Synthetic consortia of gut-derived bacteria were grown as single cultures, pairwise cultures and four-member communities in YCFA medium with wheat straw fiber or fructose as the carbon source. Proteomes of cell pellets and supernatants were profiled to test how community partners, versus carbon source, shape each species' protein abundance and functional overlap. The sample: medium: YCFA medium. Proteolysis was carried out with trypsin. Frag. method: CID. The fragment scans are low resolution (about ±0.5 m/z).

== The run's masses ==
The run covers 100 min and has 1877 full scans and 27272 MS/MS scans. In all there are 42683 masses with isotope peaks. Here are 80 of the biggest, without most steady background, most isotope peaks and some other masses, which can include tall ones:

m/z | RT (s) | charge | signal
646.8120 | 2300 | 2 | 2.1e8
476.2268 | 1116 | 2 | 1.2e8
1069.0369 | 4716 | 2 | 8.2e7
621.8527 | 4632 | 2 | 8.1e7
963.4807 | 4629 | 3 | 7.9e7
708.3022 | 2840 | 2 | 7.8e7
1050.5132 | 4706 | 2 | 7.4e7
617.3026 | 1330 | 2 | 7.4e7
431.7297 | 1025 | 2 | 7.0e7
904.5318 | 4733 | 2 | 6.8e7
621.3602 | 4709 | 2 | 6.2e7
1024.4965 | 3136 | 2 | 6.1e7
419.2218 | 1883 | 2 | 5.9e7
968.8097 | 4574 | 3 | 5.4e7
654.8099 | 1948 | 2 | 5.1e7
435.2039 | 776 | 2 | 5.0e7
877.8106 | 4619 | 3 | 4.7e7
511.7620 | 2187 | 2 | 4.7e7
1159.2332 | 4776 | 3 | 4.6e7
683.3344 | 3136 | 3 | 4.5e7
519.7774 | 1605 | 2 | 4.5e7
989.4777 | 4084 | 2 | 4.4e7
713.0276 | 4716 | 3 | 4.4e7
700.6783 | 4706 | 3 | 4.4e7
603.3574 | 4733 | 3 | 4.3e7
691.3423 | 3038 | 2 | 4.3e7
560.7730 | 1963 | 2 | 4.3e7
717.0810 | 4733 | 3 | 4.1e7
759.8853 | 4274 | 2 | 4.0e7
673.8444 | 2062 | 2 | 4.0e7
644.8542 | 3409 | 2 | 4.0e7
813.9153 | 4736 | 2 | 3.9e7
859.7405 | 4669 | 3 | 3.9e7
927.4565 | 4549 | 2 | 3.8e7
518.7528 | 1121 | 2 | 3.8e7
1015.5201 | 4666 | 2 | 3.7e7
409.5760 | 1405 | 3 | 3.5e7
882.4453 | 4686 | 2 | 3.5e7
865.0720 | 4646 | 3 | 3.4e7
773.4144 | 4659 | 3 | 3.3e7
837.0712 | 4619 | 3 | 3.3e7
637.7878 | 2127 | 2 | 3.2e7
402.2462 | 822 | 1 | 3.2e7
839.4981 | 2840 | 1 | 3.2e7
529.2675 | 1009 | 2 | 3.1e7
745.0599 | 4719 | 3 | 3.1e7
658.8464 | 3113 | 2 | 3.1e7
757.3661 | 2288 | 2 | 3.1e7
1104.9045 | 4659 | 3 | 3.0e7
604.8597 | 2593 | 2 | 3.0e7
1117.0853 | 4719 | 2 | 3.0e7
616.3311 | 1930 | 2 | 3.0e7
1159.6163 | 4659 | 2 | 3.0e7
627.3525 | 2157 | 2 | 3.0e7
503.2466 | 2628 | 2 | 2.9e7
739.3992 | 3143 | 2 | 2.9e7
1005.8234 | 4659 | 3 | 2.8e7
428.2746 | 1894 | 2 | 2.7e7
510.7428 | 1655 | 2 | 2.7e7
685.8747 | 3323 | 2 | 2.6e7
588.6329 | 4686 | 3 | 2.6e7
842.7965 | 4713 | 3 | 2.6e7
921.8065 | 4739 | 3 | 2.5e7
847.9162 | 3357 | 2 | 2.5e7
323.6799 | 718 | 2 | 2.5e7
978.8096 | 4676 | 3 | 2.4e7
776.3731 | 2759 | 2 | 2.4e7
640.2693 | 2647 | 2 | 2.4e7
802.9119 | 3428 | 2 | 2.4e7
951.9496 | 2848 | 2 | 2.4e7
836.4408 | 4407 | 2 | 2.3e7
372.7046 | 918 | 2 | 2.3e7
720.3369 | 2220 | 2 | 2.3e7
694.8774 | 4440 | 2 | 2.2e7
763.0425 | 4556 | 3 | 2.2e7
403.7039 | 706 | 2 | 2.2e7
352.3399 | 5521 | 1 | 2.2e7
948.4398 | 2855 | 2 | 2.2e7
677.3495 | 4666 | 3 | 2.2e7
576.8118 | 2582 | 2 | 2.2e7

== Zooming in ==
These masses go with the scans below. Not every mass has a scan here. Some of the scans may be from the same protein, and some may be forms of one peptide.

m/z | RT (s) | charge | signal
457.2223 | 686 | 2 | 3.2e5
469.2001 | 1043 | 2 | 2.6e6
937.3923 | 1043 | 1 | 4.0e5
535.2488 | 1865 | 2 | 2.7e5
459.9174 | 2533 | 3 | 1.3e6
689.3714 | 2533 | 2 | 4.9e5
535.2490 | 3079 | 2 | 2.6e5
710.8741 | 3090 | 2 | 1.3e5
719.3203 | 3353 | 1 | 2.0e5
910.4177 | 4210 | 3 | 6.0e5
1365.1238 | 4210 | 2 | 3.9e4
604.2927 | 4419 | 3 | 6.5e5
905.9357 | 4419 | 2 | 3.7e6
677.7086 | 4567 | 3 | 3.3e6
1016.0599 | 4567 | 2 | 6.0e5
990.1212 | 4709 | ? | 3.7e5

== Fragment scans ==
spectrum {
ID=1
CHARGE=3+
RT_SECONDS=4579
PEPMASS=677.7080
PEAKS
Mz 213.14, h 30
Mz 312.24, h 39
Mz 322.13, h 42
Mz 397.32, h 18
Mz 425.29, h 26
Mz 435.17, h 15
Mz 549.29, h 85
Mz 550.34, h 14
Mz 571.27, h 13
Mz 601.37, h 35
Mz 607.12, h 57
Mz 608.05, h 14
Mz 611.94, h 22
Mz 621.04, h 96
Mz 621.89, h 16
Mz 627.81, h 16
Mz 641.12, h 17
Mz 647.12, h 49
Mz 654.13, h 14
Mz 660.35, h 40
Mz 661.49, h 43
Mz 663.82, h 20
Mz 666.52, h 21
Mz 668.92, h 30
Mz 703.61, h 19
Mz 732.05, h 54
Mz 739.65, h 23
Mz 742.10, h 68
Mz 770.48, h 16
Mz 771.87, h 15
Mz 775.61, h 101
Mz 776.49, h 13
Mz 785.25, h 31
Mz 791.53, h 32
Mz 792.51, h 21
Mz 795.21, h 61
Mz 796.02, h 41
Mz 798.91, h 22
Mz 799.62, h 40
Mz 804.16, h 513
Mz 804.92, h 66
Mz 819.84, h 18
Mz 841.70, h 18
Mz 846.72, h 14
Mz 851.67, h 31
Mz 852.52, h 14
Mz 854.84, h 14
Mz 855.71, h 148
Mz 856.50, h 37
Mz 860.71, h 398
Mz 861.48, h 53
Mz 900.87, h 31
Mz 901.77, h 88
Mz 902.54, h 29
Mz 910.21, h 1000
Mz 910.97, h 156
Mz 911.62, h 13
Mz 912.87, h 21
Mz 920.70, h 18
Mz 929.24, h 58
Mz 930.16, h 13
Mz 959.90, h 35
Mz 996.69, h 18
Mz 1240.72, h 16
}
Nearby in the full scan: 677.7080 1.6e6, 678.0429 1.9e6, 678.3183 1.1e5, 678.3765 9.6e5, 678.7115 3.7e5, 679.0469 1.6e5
Match: IVVIGSGLKEDELENLFR
Posterior probability: 0.99
From: Cobalamin synthesis protein cobW C-terminal domain-containing protein (SAMN02745229_00430, A0A1M5SXG7, Butyrivibrio fibrisolvens)
Fragment assignments: 213.14: b2; 312.24: b3; 322.13: y2; 425.29: b4; 549.29: y4; 550.34: y4 M+1; 607.12: y16(3+); 611.94: b12-H2O(2+); 621.04: b12(2+); 647.12: y10(2+); 660.35: y5-H2O; 732.05: y12(2+); 739.65: b8; 742.10: b14(2+); 775.61: y13(2+); 791.53: y6; 792.51: y6 M+1; 798.91: b15(2+); 804.16: y14(2+); 855.71: b16(2+); 860.71: y15(2+); 901.77: y16-NH3(2+); 910.21: y16(2+); 929.24: b17(2+)

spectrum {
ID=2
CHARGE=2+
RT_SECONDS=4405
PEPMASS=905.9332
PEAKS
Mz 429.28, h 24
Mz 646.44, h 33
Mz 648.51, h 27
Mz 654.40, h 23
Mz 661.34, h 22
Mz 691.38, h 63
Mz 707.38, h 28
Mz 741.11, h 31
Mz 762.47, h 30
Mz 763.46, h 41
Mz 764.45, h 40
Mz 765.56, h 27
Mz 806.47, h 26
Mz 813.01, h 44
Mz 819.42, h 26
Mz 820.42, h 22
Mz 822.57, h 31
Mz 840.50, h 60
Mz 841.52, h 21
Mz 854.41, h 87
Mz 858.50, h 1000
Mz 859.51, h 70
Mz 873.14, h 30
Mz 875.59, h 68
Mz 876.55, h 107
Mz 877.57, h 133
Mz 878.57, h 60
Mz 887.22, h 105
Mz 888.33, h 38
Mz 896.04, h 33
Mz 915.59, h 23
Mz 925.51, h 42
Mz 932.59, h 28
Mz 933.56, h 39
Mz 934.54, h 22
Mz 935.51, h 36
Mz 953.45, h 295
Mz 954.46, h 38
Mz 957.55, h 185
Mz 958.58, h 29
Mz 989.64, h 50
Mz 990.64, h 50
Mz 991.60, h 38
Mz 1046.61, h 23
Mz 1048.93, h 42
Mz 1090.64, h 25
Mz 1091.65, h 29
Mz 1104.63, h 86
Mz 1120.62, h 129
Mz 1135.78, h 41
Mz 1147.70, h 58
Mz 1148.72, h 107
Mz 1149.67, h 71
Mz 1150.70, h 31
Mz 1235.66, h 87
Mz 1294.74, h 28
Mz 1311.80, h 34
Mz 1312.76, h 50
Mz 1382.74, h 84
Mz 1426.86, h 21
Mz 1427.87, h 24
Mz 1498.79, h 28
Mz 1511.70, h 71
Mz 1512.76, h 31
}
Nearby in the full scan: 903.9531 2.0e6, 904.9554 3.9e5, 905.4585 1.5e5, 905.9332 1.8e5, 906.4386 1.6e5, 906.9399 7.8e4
Match: WIEFDYVPDETQIR
Posterior probability: 0.99
From: Cobalamin synthesis protein cobW C-terminal domain-containing protein (SAMN02745229_00430, A0A1M5SXG7, Butyrivibrio fibrisolvens)
Fragment assignments: 429.28: b3; 646.44: y5; 691.38: b5; 813.01: y13(2+); 840.50: y7-H2O; 854.41: b6; 858.50: y7; 859.51: y7 M+1; 925.51: a7; 935.51: b7-H2O; 953.45: b7; 954.46: b7 M+1; 957.55: y8; 958.58: y8 M+1; 1120.62: y9; 1235.66: y10; 1294.74: b10; 1382.74: y11; 1511.70: y12; 1512.76: y12 M+1

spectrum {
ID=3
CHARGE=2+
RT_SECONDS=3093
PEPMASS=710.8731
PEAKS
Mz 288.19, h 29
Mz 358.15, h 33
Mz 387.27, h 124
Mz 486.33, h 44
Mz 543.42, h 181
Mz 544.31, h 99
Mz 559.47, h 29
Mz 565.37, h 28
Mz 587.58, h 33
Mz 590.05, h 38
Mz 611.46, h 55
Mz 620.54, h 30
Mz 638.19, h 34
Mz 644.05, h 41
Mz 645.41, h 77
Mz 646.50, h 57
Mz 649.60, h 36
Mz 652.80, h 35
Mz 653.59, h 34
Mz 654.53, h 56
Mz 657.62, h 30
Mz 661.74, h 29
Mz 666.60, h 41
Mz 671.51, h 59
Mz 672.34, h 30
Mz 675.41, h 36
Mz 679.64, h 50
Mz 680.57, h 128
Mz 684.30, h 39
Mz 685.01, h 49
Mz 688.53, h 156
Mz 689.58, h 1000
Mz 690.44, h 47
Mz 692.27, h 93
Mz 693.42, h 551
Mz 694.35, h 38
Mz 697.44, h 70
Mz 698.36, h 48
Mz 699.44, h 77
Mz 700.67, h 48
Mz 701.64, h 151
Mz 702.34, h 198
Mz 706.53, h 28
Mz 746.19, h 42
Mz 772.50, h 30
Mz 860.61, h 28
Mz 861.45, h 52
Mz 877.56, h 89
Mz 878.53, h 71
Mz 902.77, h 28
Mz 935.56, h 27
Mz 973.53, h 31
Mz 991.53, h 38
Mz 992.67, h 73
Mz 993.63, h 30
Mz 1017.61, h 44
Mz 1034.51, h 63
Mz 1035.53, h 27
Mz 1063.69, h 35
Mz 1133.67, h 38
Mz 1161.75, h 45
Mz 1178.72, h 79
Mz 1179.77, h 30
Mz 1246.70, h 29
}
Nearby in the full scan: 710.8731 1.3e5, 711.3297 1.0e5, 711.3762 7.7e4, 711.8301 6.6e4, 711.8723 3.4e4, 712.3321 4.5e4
Match: LEDADK(carb)YGVVLR
Posterior probability: 0.90
From: Cobalamin synthesis protein cobW C-terminal domain-containing protein (SAMN02745229_00430, A0A1M5SXG7, Butyrivibrio fibrisolvens)
Fragment assignments: 288.19: y2; 358.15: b3; 387.27: y3; 486.33: y4; 543.42: y5; 544.31: b5; 688.53: y6-H2O; 697.44: b6-H2O; 701.64: precursor-H2O(2+); 706.53: y6; 860.61: y7-NH3; 861.45: b7-NH3; 877.56: y7; 935.56: b8; 992.67: y8; 993.63: y8 M+1; 1017.61: b9-NH3; 1034.51: b9; 1035.53: b9 M+1; 1063.69: y9; 1133.67: b10; 1161.75: y10-NH3; 1178.72: y10; 1179.77: y10 M+1; 1246.70: b11

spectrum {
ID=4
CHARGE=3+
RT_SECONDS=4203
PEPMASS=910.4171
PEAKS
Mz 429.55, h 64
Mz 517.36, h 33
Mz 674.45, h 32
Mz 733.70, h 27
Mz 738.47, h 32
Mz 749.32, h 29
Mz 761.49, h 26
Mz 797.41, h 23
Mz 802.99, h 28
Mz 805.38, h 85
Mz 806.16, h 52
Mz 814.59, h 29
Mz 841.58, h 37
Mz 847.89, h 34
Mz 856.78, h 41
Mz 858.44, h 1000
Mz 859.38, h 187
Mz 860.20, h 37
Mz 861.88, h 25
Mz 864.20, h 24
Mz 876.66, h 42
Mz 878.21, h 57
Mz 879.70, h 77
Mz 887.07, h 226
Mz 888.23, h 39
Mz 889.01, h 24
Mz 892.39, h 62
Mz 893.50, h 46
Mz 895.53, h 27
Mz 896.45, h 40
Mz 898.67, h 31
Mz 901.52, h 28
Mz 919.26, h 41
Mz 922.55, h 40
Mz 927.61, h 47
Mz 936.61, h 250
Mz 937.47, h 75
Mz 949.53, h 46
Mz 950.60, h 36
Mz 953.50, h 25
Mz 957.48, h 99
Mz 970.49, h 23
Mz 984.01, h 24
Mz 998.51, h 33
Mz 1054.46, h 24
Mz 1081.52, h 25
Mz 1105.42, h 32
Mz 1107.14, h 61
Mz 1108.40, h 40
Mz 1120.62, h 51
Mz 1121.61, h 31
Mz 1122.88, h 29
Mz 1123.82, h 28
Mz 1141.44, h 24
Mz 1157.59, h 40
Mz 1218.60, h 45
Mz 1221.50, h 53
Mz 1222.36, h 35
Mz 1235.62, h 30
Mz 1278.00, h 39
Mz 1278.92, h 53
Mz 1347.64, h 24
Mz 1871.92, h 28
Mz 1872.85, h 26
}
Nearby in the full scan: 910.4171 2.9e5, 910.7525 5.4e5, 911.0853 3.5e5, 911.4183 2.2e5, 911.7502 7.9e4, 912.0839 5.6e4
Relative to scan 2, the neutral mass is about 918.38 Da heavier. Recurring here: scan 2's y7, y8, y9 and y10. Shifted by that mass: scan 2's b3 to 1347.64 (b12 here), b7 to 1871.92 (b16 here).
Match: GMVEDSDGKWIEFDYVPDETQIR
Posterior probability: 0.99
From: Cobalamin synthesis protein cobW C-terminal domain-containing protein (SAMN02745229_00430, A0A1M5SXG7, Butyrivibrio fibrisolvens)
Fragment assignments: 517.36: y4; 674.45: b12(2+); 761.49: y6; 805.38: b14(2+); 858.44: y7; 859.38: y7 M+1; 887.07: b15(2+); 919.26: b9; 936.61: b16(2+); 957.48: y8; 998.51: y16(2+); 1105.42: b10; 1107.14: b19(2+); 1120.62: y9; 1121.61: y9 M+1; 1235.62: y10; 1278.00: b22(2+); 1347.64: b12; 1871.92: b16; 1872.85: b16 M+1

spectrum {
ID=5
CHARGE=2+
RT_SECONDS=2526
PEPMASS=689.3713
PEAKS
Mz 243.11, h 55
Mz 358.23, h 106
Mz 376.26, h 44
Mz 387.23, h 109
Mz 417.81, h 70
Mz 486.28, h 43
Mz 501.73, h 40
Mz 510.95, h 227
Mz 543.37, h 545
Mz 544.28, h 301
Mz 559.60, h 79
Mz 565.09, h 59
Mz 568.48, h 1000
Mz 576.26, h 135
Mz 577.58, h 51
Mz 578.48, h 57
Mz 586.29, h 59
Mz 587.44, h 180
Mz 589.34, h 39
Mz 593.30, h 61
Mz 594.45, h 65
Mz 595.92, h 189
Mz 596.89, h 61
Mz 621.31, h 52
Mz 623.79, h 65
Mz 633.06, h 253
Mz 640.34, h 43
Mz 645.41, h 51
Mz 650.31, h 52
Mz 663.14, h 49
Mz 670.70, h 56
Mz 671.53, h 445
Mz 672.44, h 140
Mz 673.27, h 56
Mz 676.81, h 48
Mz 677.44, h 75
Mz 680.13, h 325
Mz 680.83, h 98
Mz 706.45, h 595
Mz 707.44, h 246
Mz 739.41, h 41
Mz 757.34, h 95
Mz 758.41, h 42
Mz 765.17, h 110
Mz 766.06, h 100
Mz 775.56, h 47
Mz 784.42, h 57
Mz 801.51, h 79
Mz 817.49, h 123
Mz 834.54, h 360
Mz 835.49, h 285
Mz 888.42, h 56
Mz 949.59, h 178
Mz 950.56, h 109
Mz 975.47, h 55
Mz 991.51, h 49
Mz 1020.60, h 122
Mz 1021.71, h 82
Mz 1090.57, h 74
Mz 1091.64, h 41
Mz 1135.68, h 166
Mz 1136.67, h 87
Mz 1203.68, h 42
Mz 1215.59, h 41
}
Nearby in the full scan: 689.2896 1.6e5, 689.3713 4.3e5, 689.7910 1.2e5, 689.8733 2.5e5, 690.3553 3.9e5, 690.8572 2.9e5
Against scan 3, the neutral mass is about 43.00 Da lighter. Recurring here: that scan's b3, y3, y4, y5 and y6. Shifted by that mass: scan 3's b9 to 991.51, b10 to 1090.57, b11 to 1203.68, y7 to 834.54, y8 to 949.59.
Match: LEDADKYGVVLR
Posterior probability: 0.99
From: Cobalamin synthesis protein cobW C-terminal domain-containing protein (SAMN02745229_00430, A0A1M5SXG7, Butyrivibrio fibrisolvens)
Fragment assignments: 243.11: b2; 358.23: b3; 387.23: y3; 417.81: y7(2+); 486.28: y4; 510.95: y9(2+); 543.37: y5; 568.48: y10(2+); 633.06: y11(2+); 680.13: precursor-H2O(2+); 706.45: y6; 707.44: y6 M+1; 817.49: y7-NH3 or b7-H2O; 834.54: y7; 949.59: y8; 950.56: y8 M+1; 991.51: b9; 1020.60: y9; 1021.71: y9 M+1; 1090.57: b10; 1091.64: b10 M+1; 1135.68: y10; 1136.67: y10 M+1; 1203.68: b11

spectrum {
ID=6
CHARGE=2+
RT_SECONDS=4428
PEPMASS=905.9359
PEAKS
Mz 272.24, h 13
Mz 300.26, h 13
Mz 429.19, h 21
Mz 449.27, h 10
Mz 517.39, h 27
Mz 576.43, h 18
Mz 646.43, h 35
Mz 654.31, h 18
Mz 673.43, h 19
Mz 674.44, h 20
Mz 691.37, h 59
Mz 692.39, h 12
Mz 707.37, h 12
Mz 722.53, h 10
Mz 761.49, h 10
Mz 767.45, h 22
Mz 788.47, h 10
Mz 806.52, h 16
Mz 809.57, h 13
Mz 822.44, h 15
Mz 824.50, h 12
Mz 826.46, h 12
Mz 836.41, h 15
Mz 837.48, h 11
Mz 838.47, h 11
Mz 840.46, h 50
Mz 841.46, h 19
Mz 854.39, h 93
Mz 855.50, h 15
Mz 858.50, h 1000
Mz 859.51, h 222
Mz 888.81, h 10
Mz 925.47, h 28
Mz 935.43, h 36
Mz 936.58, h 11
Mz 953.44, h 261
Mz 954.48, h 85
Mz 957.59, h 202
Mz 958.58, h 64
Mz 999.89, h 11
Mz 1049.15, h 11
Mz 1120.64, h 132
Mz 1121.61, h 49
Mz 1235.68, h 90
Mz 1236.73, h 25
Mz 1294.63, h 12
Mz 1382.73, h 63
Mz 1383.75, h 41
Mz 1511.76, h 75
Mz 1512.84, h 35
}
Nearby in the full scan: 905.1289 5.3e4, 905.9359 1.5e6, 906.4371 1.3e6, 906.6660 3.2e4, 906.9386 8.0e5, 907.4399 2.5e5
Same precursor as scan 2 and at about the same time. The peaks in common include that scan's b10, y5, y7, y8, y9, y10, y11 and y12.
Match: WIEFDYVPDETQIR
Posterior probability: 0.99
From: Cobalamin synthesis protein cobW C-terminal domain-containing protein (SAMN02745229_00430, A0A1M5SXG7, Butyrivibrio fibrisolvens)
Fragment assignments: 300.26: b2; 429.19: b3; 517.39: y4; 646.43: y5; 674.44: b5-NH3; 691.37: b5; 692.39: b5 M+1; 761.49: y6; 840.46: y7-H2O; 854.39: b6; 855.50: b6 M+1; 858.50: y7; 859.51: y7 M+1; 925.47: a7; 935.43: b7-H2O; 936.58: b7-H2O M+1; 953.44: b7; 954.48: b7 M+1; 957.59: y8; 958.58: y8 M+1; 1120.64: y9; 1121.61: y9 M+1; 1235.68: y10; 1236.73: y10 M+1; 1294.63: b10; 1382.73: y11; 1383.75: y11 M+1; 1511.76: y12; 1512.84: y12 M+1

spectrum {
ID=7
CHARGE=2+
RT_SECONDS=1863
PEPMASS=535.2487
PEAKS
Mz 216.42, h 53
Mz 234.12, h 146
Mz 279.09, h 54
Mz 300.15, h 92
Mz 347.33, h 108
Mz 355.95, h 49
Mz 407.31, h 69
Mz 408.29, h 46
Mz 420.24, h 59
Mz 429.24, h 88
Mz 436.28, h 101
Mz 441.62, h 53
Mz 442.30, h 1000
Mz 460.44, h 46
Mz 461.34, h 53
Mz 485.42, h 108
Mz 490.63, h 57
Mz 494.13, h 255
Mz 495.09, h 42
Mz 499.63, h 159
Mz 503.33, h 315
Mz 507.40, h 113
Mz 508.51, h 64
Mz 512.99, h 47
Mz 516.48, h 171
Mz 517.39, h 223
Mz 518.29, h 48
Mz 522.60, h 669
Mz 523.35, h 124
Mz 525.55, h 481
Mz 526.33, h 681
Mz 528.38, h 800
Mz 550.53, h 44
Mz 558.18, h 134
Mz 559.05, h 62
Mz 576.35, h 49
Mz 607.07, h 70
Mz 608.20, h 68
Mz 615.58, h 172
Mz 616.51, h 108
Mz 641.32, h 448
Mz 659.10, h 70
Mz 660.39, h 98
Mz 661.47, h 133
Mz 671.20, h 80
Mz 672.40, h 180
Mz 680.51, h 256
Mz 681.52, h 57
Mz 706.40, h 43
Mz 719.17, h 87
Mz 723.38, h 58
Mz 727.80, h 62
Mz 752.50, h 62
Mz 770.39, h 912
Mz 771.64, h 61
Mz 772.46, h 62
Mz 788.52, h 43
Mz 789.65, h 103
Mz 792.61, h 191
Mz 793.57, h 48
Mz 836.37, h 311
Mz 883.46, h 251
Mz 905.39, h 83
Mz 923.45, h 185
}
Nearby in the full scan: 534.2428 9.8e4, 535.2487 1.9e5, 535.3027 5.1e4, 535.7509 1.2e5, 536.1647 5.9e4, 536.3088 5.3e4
Match: ADIEM(ox)M(ox)LSK
Posterior probability: 0.99
From: Cobalamin synthesis protein cobW C-terminal domain-containing protein (SAMN02745229_00430, A0A1M5SXG7, Butyrivibrio fibrisolvens)
Fragment assignments: 234.12: y2; 300.15: b3; 347.33: y3; 429.24: b4; 442.30: y7(2+); 494.13: y4; 495.09: y4 M+1; 526.33: precursor-H2O(2+); 558.18: b5-H2O; 559.05: b5-H2O M+1; 576.35: b5; 641.32: y5; 723.38: b6; 770.39: y6; 836.37: b7; 883.46: y7; 905.39: b8-H2O; 923.45: b8

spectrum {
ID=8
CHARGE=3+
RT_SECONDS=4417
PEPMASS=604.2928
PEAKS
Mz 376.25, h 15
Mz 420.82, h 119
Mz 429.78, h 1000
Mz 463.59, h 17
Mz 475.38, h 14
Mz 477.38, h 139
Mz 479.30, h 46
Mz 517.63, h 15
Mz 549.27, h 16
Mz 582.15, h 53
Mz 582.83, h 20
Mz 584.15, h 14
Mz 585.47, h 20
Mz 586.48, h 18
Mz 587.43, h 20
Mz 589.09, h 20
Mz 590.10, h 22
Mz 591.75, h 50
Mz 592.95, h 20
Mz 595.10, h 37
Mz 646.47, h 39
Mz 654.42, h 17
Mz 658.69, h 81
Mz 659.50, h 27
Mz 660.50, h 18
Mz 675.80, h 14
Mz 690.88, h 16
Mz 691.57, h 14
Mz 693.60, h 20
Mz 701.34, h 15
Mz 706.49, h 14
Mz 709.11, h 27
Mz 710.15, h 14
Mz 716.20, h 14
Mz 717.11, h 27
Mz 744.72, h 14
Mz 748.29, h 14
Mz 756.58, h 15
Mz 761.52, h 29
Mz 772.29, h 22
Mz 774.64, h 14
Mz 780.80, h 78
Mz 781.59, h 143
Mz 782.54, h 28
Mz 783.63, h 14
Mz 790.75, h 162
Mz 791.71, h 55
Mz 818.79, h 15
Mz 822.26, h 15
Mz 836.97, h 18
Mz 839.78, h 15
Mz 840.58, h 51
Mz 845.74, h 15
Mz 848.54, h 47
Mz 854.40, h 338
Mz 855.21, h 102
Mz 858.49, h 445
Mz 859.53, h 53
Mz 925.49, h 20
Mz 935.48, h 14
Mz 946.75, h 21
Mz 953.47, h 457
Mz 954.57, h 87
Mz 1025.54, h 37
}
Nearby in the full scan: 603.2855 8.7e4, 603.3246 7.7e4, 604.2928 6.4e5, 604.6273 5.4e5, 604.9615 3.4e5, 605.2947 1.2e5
Same neutral mass as scan 6, at another charge and at about the same time. Shared peaks include that scan's b6, b7, y5, y6 and y7.
Match: WIEFDYVPDETQIR
Posterior probability: 0.99
From: Cobalamin synthesis protein cobW C-terminal domain-containing protein (SAMN02745229_00430, A0A1M5SXG7, Butyrivibrio fibrisolvens)
Fragment assignments: 420.82: y7-H2O(2+); 429.78: y7(2+); 477.38: b7(2+); 479.30: y8(2+); 646.47: y5; 761.52: y6; 854.40: b6; 855.21: b6 M+1; 858.49: y7; 859.53: y7 M+1; 953.47: b7; 954.57: b7 M+1

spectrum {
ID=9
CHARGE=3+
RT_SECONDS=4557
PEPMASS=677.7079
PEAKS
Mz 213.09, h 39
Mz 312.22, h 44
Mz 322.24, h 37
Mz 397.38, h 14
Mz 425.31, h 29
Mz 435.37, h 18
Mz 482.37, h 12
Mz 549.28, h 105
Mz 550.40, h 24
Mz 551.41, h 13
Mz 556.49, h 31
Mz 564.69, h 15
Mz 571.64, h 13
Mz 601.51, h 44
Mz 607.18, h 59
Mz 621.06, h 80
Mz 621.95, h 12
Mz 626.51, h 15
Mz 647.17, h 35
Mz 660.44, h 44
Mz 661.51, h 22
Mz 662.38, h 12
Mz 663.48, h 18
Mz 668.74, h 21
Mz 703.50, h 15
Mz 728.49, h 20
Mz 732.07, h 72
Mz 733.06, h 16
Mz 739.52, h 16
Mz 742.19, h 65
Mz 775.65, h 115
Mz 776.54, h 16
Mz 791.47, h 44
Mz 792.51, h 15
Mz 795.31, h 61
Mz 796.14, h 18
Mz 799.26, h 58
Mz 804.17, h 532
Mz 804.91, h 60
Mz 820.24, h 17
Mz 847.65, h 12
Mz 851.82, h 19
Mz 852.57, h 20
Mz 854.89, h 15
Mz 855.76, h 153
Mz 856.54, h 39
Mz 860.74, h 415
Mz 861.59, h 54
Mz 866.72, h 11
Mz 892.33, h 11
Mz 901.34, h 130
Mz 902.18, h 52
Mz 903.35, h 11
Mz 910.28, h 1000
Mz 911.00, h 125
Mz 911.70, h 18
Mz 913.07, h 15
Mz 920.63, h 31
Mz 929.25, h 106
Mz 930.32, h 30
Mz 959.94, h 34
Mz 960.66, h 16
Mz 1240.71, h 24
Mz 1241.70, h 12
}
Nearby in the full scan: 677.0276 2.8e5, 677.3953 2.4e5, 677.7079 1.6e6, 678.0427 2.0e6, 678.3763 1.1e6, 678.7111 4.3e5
Same precursor as scan 1 and at about the same time. Recurring here: scan 1's y2, y4, y6, y12(2+), y13(2+), y14(2+), y15(2+) and y16(2+).
Match: IVVIGSGLKEDELENLFR
Posterior probability: 0.99
From: Cobalamin synthesis protein cobW C-terminal domain-containing protein (SAMN02745229_00430, A0A1M5SXG7, Butyrivibrio fibrisolvens)
Fragment assignments: 213.09: b2; 312.22: b3; 322.24: y2; 425.31: b4; 549.28: y4; 550.40: y4 M+1; 556.49: b11(2+); 621.06: b12(2+); 732.07: y12(2+); 742.19: b14(2+); 775.65: y13(2+); 791.47: y6; 792.51: y6 M+1; 804.17: y14(2+); 855.76: b16(2+); 860.74: y15(2+); 901.34: y16-H2O(2+) or y16-NH3(2+); 910.28: y16(2+); 929.25: b17(2+); 1240.71: b12; 1241.70: b12 M+1

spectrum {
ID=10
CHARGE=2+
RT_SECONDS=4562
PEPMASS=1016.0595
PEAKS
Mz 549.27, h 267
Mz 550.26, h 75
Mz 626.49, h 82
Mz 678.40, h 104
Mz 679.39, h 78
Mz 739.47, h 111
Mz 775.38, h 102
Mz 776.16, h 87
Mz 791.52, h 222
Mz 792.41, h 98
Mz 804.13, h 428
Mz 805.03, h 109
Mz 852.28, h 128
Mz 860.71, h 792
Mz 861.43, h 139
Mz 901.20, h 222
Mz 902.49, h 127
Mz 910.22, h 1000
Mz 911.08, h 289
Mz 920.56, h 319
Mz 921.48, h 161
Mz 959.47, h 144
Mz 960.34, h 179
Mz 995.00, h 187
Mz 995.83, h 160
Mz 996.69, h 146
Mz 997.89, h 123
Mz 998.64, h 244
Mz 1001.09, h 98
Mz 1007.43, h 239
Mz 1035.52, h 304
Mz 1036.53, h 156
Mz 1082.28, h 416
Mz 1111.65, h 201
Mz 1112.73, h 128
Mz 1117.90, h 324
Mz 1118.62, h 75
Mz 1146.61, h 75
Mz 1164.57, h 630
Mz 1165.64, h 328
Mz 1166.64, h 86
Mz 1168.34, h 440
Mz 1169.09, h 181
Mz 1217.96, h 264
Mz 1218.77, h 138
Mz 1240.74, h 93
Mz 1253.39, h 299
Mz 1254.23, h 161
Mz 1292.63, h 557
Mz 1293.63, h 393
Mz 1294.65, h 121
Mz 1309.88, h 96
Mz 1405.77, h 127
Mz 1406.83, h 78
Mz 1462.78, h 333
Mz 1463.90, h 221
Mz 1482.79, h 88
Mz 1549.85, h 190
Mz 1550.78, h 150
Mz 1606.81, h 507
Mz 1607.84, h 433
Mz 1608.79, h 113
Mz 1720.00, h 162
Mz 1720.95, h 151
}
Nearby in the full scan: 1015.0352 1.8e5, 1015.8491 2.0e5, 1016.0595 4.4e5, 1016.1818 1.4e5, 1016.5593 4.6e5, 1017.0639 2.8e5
The same neutral mass as scan 1, at another charge and at about the same time. Recurring here: scan 1's b8, y4, y6, y13(2+), y14(2+), y15(2+) and y16(2+).
Match: IVVIGSGLKEDELENLFR
Posterior probability: 0.99
From: Cobalamin synthesis protein cobW C-terminal domain-containing protein (SAMN02745229_00430, A0A1M5SXG7, Butyrivibrio fibrisolvens)
Fragment assignments: 549.27: y4; 550.26: y4 M+1; 626.49: b7; 678.40: y5; 739.47: b8; 775.38: y13(2+); 791.52: y6; 792.41: y6 M+1; 804.13: y14(2+); 860.71: y15(2+); 902.49: y7-H2O; 910.22: y16(2+); 920.56: y7; 921.48: y7 M+1; 959.47: y17(2+); 1035.52: y8; 1036.53: y8 M+1; 1111.65: b11; 1112.73: b11 M+1; 1146.61: y9-H2O; 1164.57: y9; 1165.64: y9 M+1; 1240.74: b12; 1292.63: y10; 1293.63: y10 M+1; 1405.77: y11; 1406.83: y11 M+1; 1462.78: y12; 1463.90: y12 M+1; 1482.79: b14; 1549.85: y13; 1550.78: y13 M+1; 1606.81: y14; 1607.84: y14 M+1; 1720.00: y15; 1720.95: y15 M+1

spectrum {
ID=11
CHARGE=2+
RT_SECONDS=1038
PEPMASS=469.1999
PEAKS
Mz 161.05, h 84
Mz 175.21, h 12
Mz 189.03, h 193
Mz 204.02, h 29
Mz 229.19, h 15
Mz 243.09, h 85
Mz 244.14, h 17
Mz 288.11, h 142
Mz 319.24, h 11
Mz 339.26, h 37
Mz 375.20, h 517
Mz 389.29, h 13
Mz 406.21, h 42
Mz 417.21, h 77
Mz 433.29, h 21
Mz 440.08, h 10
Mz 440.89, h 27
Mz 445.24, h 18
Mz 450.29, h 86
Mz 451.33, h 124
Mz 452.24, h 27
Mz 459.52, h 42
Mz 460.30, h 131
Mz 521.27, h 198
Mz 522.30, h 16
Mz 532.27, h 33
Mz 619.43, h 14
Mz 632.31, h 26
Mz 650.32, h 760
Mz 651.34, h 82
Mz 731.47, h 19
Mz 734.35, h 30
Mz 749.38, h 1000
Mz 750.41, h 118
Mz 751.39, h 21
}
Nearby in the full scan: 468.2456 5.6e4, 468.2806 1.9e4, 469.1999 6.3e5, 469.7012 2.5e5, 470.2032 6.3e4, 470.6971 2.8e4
Match: GMVEDSDGK
Posterior probability: 0.99
From: Cobalamin synthesis protein cobW C-terminal domain-containing protein (SAMN02745229_00430, A0A1M5SXG7, Butyrivibrio fibrisolvens)
Fragment assignments: 161.05: a2; 189.03: b2; 288.11: b3; 319.24: y3; 375.20: y7(2+); 406.21: y4; 417.21: b4; 440.89: y8(2+); 460.30: precursor-H2O(2+); 521.27: y5; 522.30: y5 M+1; 532.27: b5; 632.31: y6-H2O; 650.32: y6; 651.34: y6 M+1; 734.35: b7; 749.38: y7; 750.41: y7 M+1

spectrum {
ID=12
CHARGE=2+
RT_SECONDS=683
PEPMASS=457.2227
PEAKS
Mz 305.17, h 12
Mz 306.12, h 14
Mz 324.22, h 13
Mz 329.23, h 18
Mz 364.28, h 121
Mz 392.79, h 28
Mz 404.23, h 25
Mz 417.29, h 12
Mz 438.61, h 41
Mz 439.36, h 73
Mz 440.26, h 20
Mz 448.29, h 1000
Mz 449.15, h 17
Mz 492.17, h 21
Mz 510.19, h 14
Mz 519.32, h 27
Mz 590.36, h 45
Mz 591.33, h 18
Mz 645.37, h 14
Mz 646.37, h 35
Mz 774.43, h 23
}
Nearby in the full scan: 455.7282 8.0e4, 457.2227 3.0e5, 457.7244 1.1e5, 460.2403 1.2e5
Match: EGHADVTGK
Posterior probability: 0.99
From: Cobalamin synthesis protein cobW C-terminal domain-containing protein (SAMN02745229_00430, A0A1M5SXG7, Butyrivibrio fibrisolvens)
Fragment assignments: 305.17: y3; 364.28: y7(2+); 392.79: y8(2+); 404.23: y4; 448.29: precursor-H2O(2+); 492.17: b5-H2O; 510.19: b5; 519.32: y5; 590.36: y6

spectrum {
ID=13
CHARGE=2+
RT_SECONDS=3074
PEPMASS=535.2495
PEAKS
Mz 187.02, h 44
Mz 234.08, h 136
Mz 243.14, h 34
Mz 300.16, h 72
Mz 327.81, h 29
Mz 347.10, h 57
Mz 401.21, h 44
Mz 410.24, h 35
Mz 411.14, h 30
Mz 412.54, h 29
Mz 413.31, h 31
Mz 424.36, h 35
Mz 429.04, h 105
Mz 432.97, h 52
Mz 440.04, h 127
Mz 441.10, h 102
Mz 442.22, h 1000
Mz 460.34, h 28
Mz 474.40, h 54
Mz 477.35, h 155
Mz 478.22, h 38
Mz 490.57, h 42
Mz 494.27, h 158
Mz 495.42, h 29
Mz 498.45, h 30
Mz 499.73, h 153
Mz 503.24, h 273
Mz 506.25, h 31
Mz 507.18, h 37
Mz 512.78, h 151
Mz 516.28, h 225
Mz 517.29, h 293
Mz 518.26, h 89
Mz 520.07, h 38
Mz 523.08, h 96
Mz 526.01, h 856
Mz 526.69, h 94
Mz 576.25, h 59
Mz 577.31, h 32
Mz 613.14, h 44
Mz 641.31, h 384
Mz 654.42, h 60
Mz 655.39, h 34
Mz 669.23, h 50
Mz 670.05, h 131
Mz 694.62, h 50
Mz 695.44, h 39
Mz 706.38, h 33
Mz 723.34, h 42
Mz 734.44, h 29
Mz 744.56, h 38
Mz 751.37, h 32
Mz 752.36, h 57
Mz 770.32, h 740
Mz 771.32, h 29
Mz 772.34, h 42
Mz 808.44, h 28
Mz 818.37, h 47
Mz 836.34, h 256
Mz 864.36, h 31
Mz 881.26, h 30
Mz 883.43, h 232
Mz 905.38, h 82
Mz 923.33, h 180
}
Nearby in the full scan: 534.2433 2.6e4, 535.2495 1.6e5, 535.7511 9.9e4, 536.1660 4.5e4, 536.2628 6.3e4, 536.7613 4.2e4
The same precursor as scan 7, but 20 min later. Shared peaks include scan 7's b7, b8, y2, y4, y5, y6, y7 and y7(2+).
Match: ADIEM(ox)M(ox)LSK
Posterior probability: 0.99
From: Cobalamin synthesis protein cobW C-terminal domain-containing protein (SAMN02745229_00430, A0A1M5SXG7, Butyrivibrio fibrisolvens)
Fragment assignments: 187.02: b2; 234.08: y2; 300.16: b3; 401.21: a4; 429.04: b4; 442.22: y7(2+); 494.27: y4; 495.42: y4 M+1; 499.73: y8(2+); 526.01: precursor-H2O(2+); 576.25: b5; 641.31: y5; 723.34: b6; 752.36: y6-H2O; 770.32: y6; 771.32: y6 M+1; 818.37: b7-H2O; 836.34: b7; 883.43: y7; 905.38: b8-H2O; 923.33: b8

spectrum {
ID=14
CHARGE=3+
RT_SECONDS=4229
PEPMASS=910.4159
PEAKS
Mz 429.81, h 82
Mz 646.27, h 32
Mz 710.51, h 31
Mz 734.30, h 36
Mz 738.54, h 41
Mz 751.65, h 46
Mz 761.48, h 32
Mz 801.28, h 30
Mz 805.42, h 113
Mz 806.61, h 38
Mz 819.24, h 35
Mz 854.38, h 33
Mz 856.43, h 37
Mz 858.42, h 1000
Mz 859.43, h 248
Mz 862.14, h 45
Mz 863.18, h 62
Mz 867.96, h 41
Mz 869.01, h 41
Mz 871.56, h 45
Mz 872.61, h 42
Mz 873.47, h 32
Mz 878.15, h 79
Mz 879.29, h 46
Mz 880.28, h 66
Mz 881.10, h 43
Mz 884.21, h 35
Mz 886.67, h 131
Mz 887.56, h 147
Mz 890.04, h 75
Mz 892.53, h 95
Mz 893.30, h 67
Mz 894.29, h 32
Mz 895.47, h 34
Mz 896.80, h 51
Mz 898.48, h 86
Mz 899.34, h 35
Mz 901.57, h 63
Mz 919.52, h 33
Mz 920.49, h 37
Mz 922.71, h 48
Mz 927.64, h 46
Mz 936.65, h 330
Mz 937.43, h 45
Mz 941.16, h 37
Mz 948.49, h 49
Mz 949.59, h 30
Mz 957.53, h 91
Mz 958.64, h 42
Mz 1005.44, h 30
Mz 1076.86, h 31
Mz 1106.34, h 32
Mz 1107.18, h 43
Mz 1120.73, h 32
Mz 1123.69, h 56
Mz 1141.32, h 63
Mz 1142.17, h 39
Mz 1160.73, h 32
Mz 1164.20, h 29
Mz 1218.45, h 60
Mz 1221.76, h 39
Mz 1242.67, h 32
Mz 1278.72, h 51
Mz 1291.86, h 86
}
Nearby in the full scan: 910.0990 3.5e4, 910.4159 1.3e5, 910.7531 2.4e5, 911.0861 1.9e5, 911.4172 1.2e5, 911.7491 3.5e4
The same precursor as scan 4 and at about the same time. Recurring here: scan 4's b9, b14(2+), b15(2+), b16(2+), y6, y7 and y8.
Match: GMVEDSDGKWIEFDYVPDETQIR
Posterior probability: 0.90
From: Cobalamin synthesis protein cobW C-terminal domain-containing protein (SAMN02745229_00430, A0A1M5SXG7, Butyrivibrio fibrisolvens)
Fragment assignments: 429.81: y7(2+); 646.27: y5; 734.30: b7; 761.48: y6; 805.42: b14(2+); 858.42: y7; 859.43: y7 M+1; 886.67: b15(2+); 919.52: b9; 936.65: b16(2+); 957.53: y8; 958.64: y8 M+1; 1218.45: b11

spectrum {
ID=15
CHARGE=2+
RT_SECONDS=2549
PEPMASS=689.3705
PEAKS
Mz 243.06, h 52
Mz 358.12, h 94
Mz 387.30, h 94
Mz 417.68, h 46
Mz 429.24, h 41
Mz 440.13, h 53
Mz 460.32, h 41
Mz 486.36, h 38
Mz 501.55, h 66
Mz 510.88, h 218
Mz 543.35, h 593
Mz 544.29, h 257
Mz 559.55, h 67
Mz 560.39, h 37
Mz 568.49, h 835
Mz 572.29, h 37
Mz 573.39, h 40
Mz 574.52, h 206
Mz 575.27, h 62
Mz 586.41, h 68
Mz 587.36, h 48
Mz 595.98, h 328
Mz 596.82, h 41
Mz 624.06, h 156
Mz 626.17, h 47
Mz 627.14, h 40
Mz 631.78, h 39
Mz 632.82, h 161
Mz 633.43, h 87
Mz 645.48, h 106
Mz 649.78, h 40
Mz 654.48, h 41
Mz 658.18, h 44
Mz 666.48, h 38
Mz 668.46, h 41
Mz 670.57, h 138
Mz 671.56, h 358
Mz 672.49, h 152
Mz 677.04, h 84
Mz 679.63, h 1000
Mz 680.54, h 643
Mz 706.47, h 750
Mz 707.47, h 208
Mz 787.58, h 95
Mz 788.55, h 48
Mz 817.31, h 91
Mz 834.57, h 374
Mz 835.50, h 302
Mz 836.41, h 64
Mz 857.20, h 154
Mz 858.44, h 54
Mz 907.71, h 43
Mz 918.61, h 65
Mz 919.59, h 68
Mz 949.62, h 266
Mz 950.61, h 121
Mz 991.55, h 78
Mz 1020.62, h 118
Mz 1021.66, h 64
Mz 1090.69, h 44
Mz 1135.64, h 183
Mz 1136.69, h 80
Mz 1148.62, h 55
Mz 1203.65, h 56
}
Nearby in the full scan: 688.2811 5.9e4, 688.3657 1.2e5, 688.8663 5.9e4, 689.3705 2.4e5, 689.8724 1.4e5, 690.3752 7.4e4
Same precursor as scan 5 and at about the same time. Shared peaks include that scan's y6, y7, y8, y9, y9(2+), y10, y10(2+) and y11(2+).
Match: LEDADKYGVVLR
Posterior probability: 0.99
From: Cobalamin synthesis protein cobW C-terminal domain-containing protein (SAMN02745229_00430, A0A1M5SXG7, Butyrivibrio fibrisolvens)
Fragment assignments: 243.06: b2; 358.12: b3; 387.30: y3; 429.24: b4; 486.36: y4; 510.88: y9(2+); 543.35: y5; 544.29: b5; 568.49: y10(2+); 624.06: y11-H2O(2+); 632.82: y11(2+); 654.48: b6-H2O; 706.47: y6; 707.47: y6 M+1; 834.57: y7; 949.62: y8; 950.61: y8 M+1; 991.55: b9; 1020.62: y9; 1021.66: y9 M+1; 1090.69: b10; 1135.64: y10; 1136.69: y10 M+1; 1203.65: b11

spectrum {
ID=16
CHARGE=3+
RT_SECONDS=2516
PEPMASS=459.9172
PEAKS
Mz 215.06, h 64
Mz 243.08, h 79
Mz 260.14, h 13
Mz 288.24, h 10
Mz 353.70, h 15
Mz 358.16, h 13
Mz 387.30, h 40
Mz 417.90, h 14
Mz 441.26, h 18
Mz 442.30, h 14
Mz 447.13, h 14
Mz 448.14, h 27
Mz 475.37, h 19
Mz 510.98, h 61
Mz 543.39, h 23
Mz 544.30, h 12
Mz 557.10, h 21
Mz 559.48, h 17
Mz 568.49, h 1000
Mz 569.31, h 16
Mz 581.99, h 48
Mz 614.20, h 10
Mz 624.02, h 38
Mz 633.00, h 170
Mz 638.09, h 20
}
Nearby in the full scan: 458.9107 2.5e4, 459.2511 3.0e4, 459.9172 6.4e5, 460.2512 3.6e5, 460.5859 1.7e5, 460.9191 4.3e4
The same neutral mass as scan 5, at another charge and at about the same time. Recurring here: scan 5's b2, y3, y5, y9(2+), y10(2+) and y11(2+).
Match: LEDADKYGVVLR
Posterior probability: 0.99
From: Cobalamin synthesis protein cobW C-terminal domain-containing protein (SAMN02745229_00430, A0A1M5SXG7, Butyrivibrio fibrisolvens)
Fragment assignments: 243.08: b2; 387.30: y3; 510.98: y9(2+); 543.39: y5; 568.49: y10(2+); 624.02: y11-H2O(2+); 633.00: y11(2+)

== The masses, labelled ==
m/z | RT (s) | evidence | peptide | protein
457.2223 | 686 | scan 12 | EGHADVTGK | Cobalamin synthesis protein cobW C-terminal domain-containing protein (A0A1M5SXG7)
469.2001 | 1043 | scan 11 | GMVEDSDGK | Cobalamin synthesis protein cobW C-terminal domain-containing protein (A0A1M5SXG7)
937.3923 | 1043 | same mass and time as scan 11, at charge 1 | GMVEDSDGK | Cobalamin synthesis protein cobW C-terminal domain-containing protein (A0A1M5SXG7)
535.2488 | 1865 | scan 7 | ADIEM(ox)M(ox)LSK | Cobalamin synthesis protein cobW C-terminal domain-containing protein (A0A1M5SXG7)
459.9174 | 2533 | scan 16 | LEDADKYGVVLR | Cobalamin synthesis protein cobW C-terminal domain-containing protein (A0A1M5SXG7)
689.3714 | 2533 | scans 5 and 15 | LEDADKYGVVLR | Cobalamin synthesis protein cobW C-terminal domain-containing protein (A0A1M5SXG7)
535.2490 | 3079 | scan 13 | ADIEM(ox)M(ox)LSK | Cobalamin synthesis protein cobW C-terminal domain-containing protein (A0A1M5SXG7)
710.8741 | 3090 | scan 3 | LEDADK(carb)YGVVLR | Cobalamin synthesis protein cobW C-terminal domain-containing protein (A0A1M5SXG7)
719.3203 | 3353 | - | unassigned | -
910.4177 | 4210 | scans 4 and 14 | GMVEDSDGKWIEFDYVPDETQIR | Cobalamin synthesis protein cobW C-terminal domain-containing protein (A0A1M5SXG7)
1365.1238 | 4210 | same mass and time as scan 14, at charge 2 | GMVEDSDGKWIEFDYVPDETQIR | Cobalamin synthesis protein cobW C-terminal domain-containing protein (A0A1M5SXG7)
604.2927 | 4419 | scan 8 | WIEFDYVPDETQIR | Cobalamin synthesis protein cobW C-terminal domain-containing protein (A0A1M5SXG7)
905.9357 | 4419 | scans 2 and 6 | WIEFDYVPDETQIR | Cobalamin synthesis protein cobW C-terminal domain-containing protein (A0A1M5SXG7)
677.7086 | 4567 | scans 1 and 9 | IVVIGSGLKEDELENLFR | Cobalamin synthesis protein cobW C-terminal domain-containing protein (A0A1M5SXG7)
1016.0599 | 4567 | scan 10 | IVVIGSGLKEDELENLFR | Cobalamin synthesis protein cobW C-terminal domain-containing protein (A0A1M5SXG7)
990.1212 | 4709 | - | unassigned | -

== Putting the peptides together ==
- Scans 1, 2, 3, 4, 5, 6, 7, 8, 9, 10, 11, 12, 13, 14, 15 and 16: 7 peptides of Cobalamin synthesis protein cobW C-terminal domain-containing protein (SAMN02745229_00430, A0A1M5SXG7, Butyrivibrio fibrisolvens). These scans cover residues 375-395 and 398-447 of its 449 residues.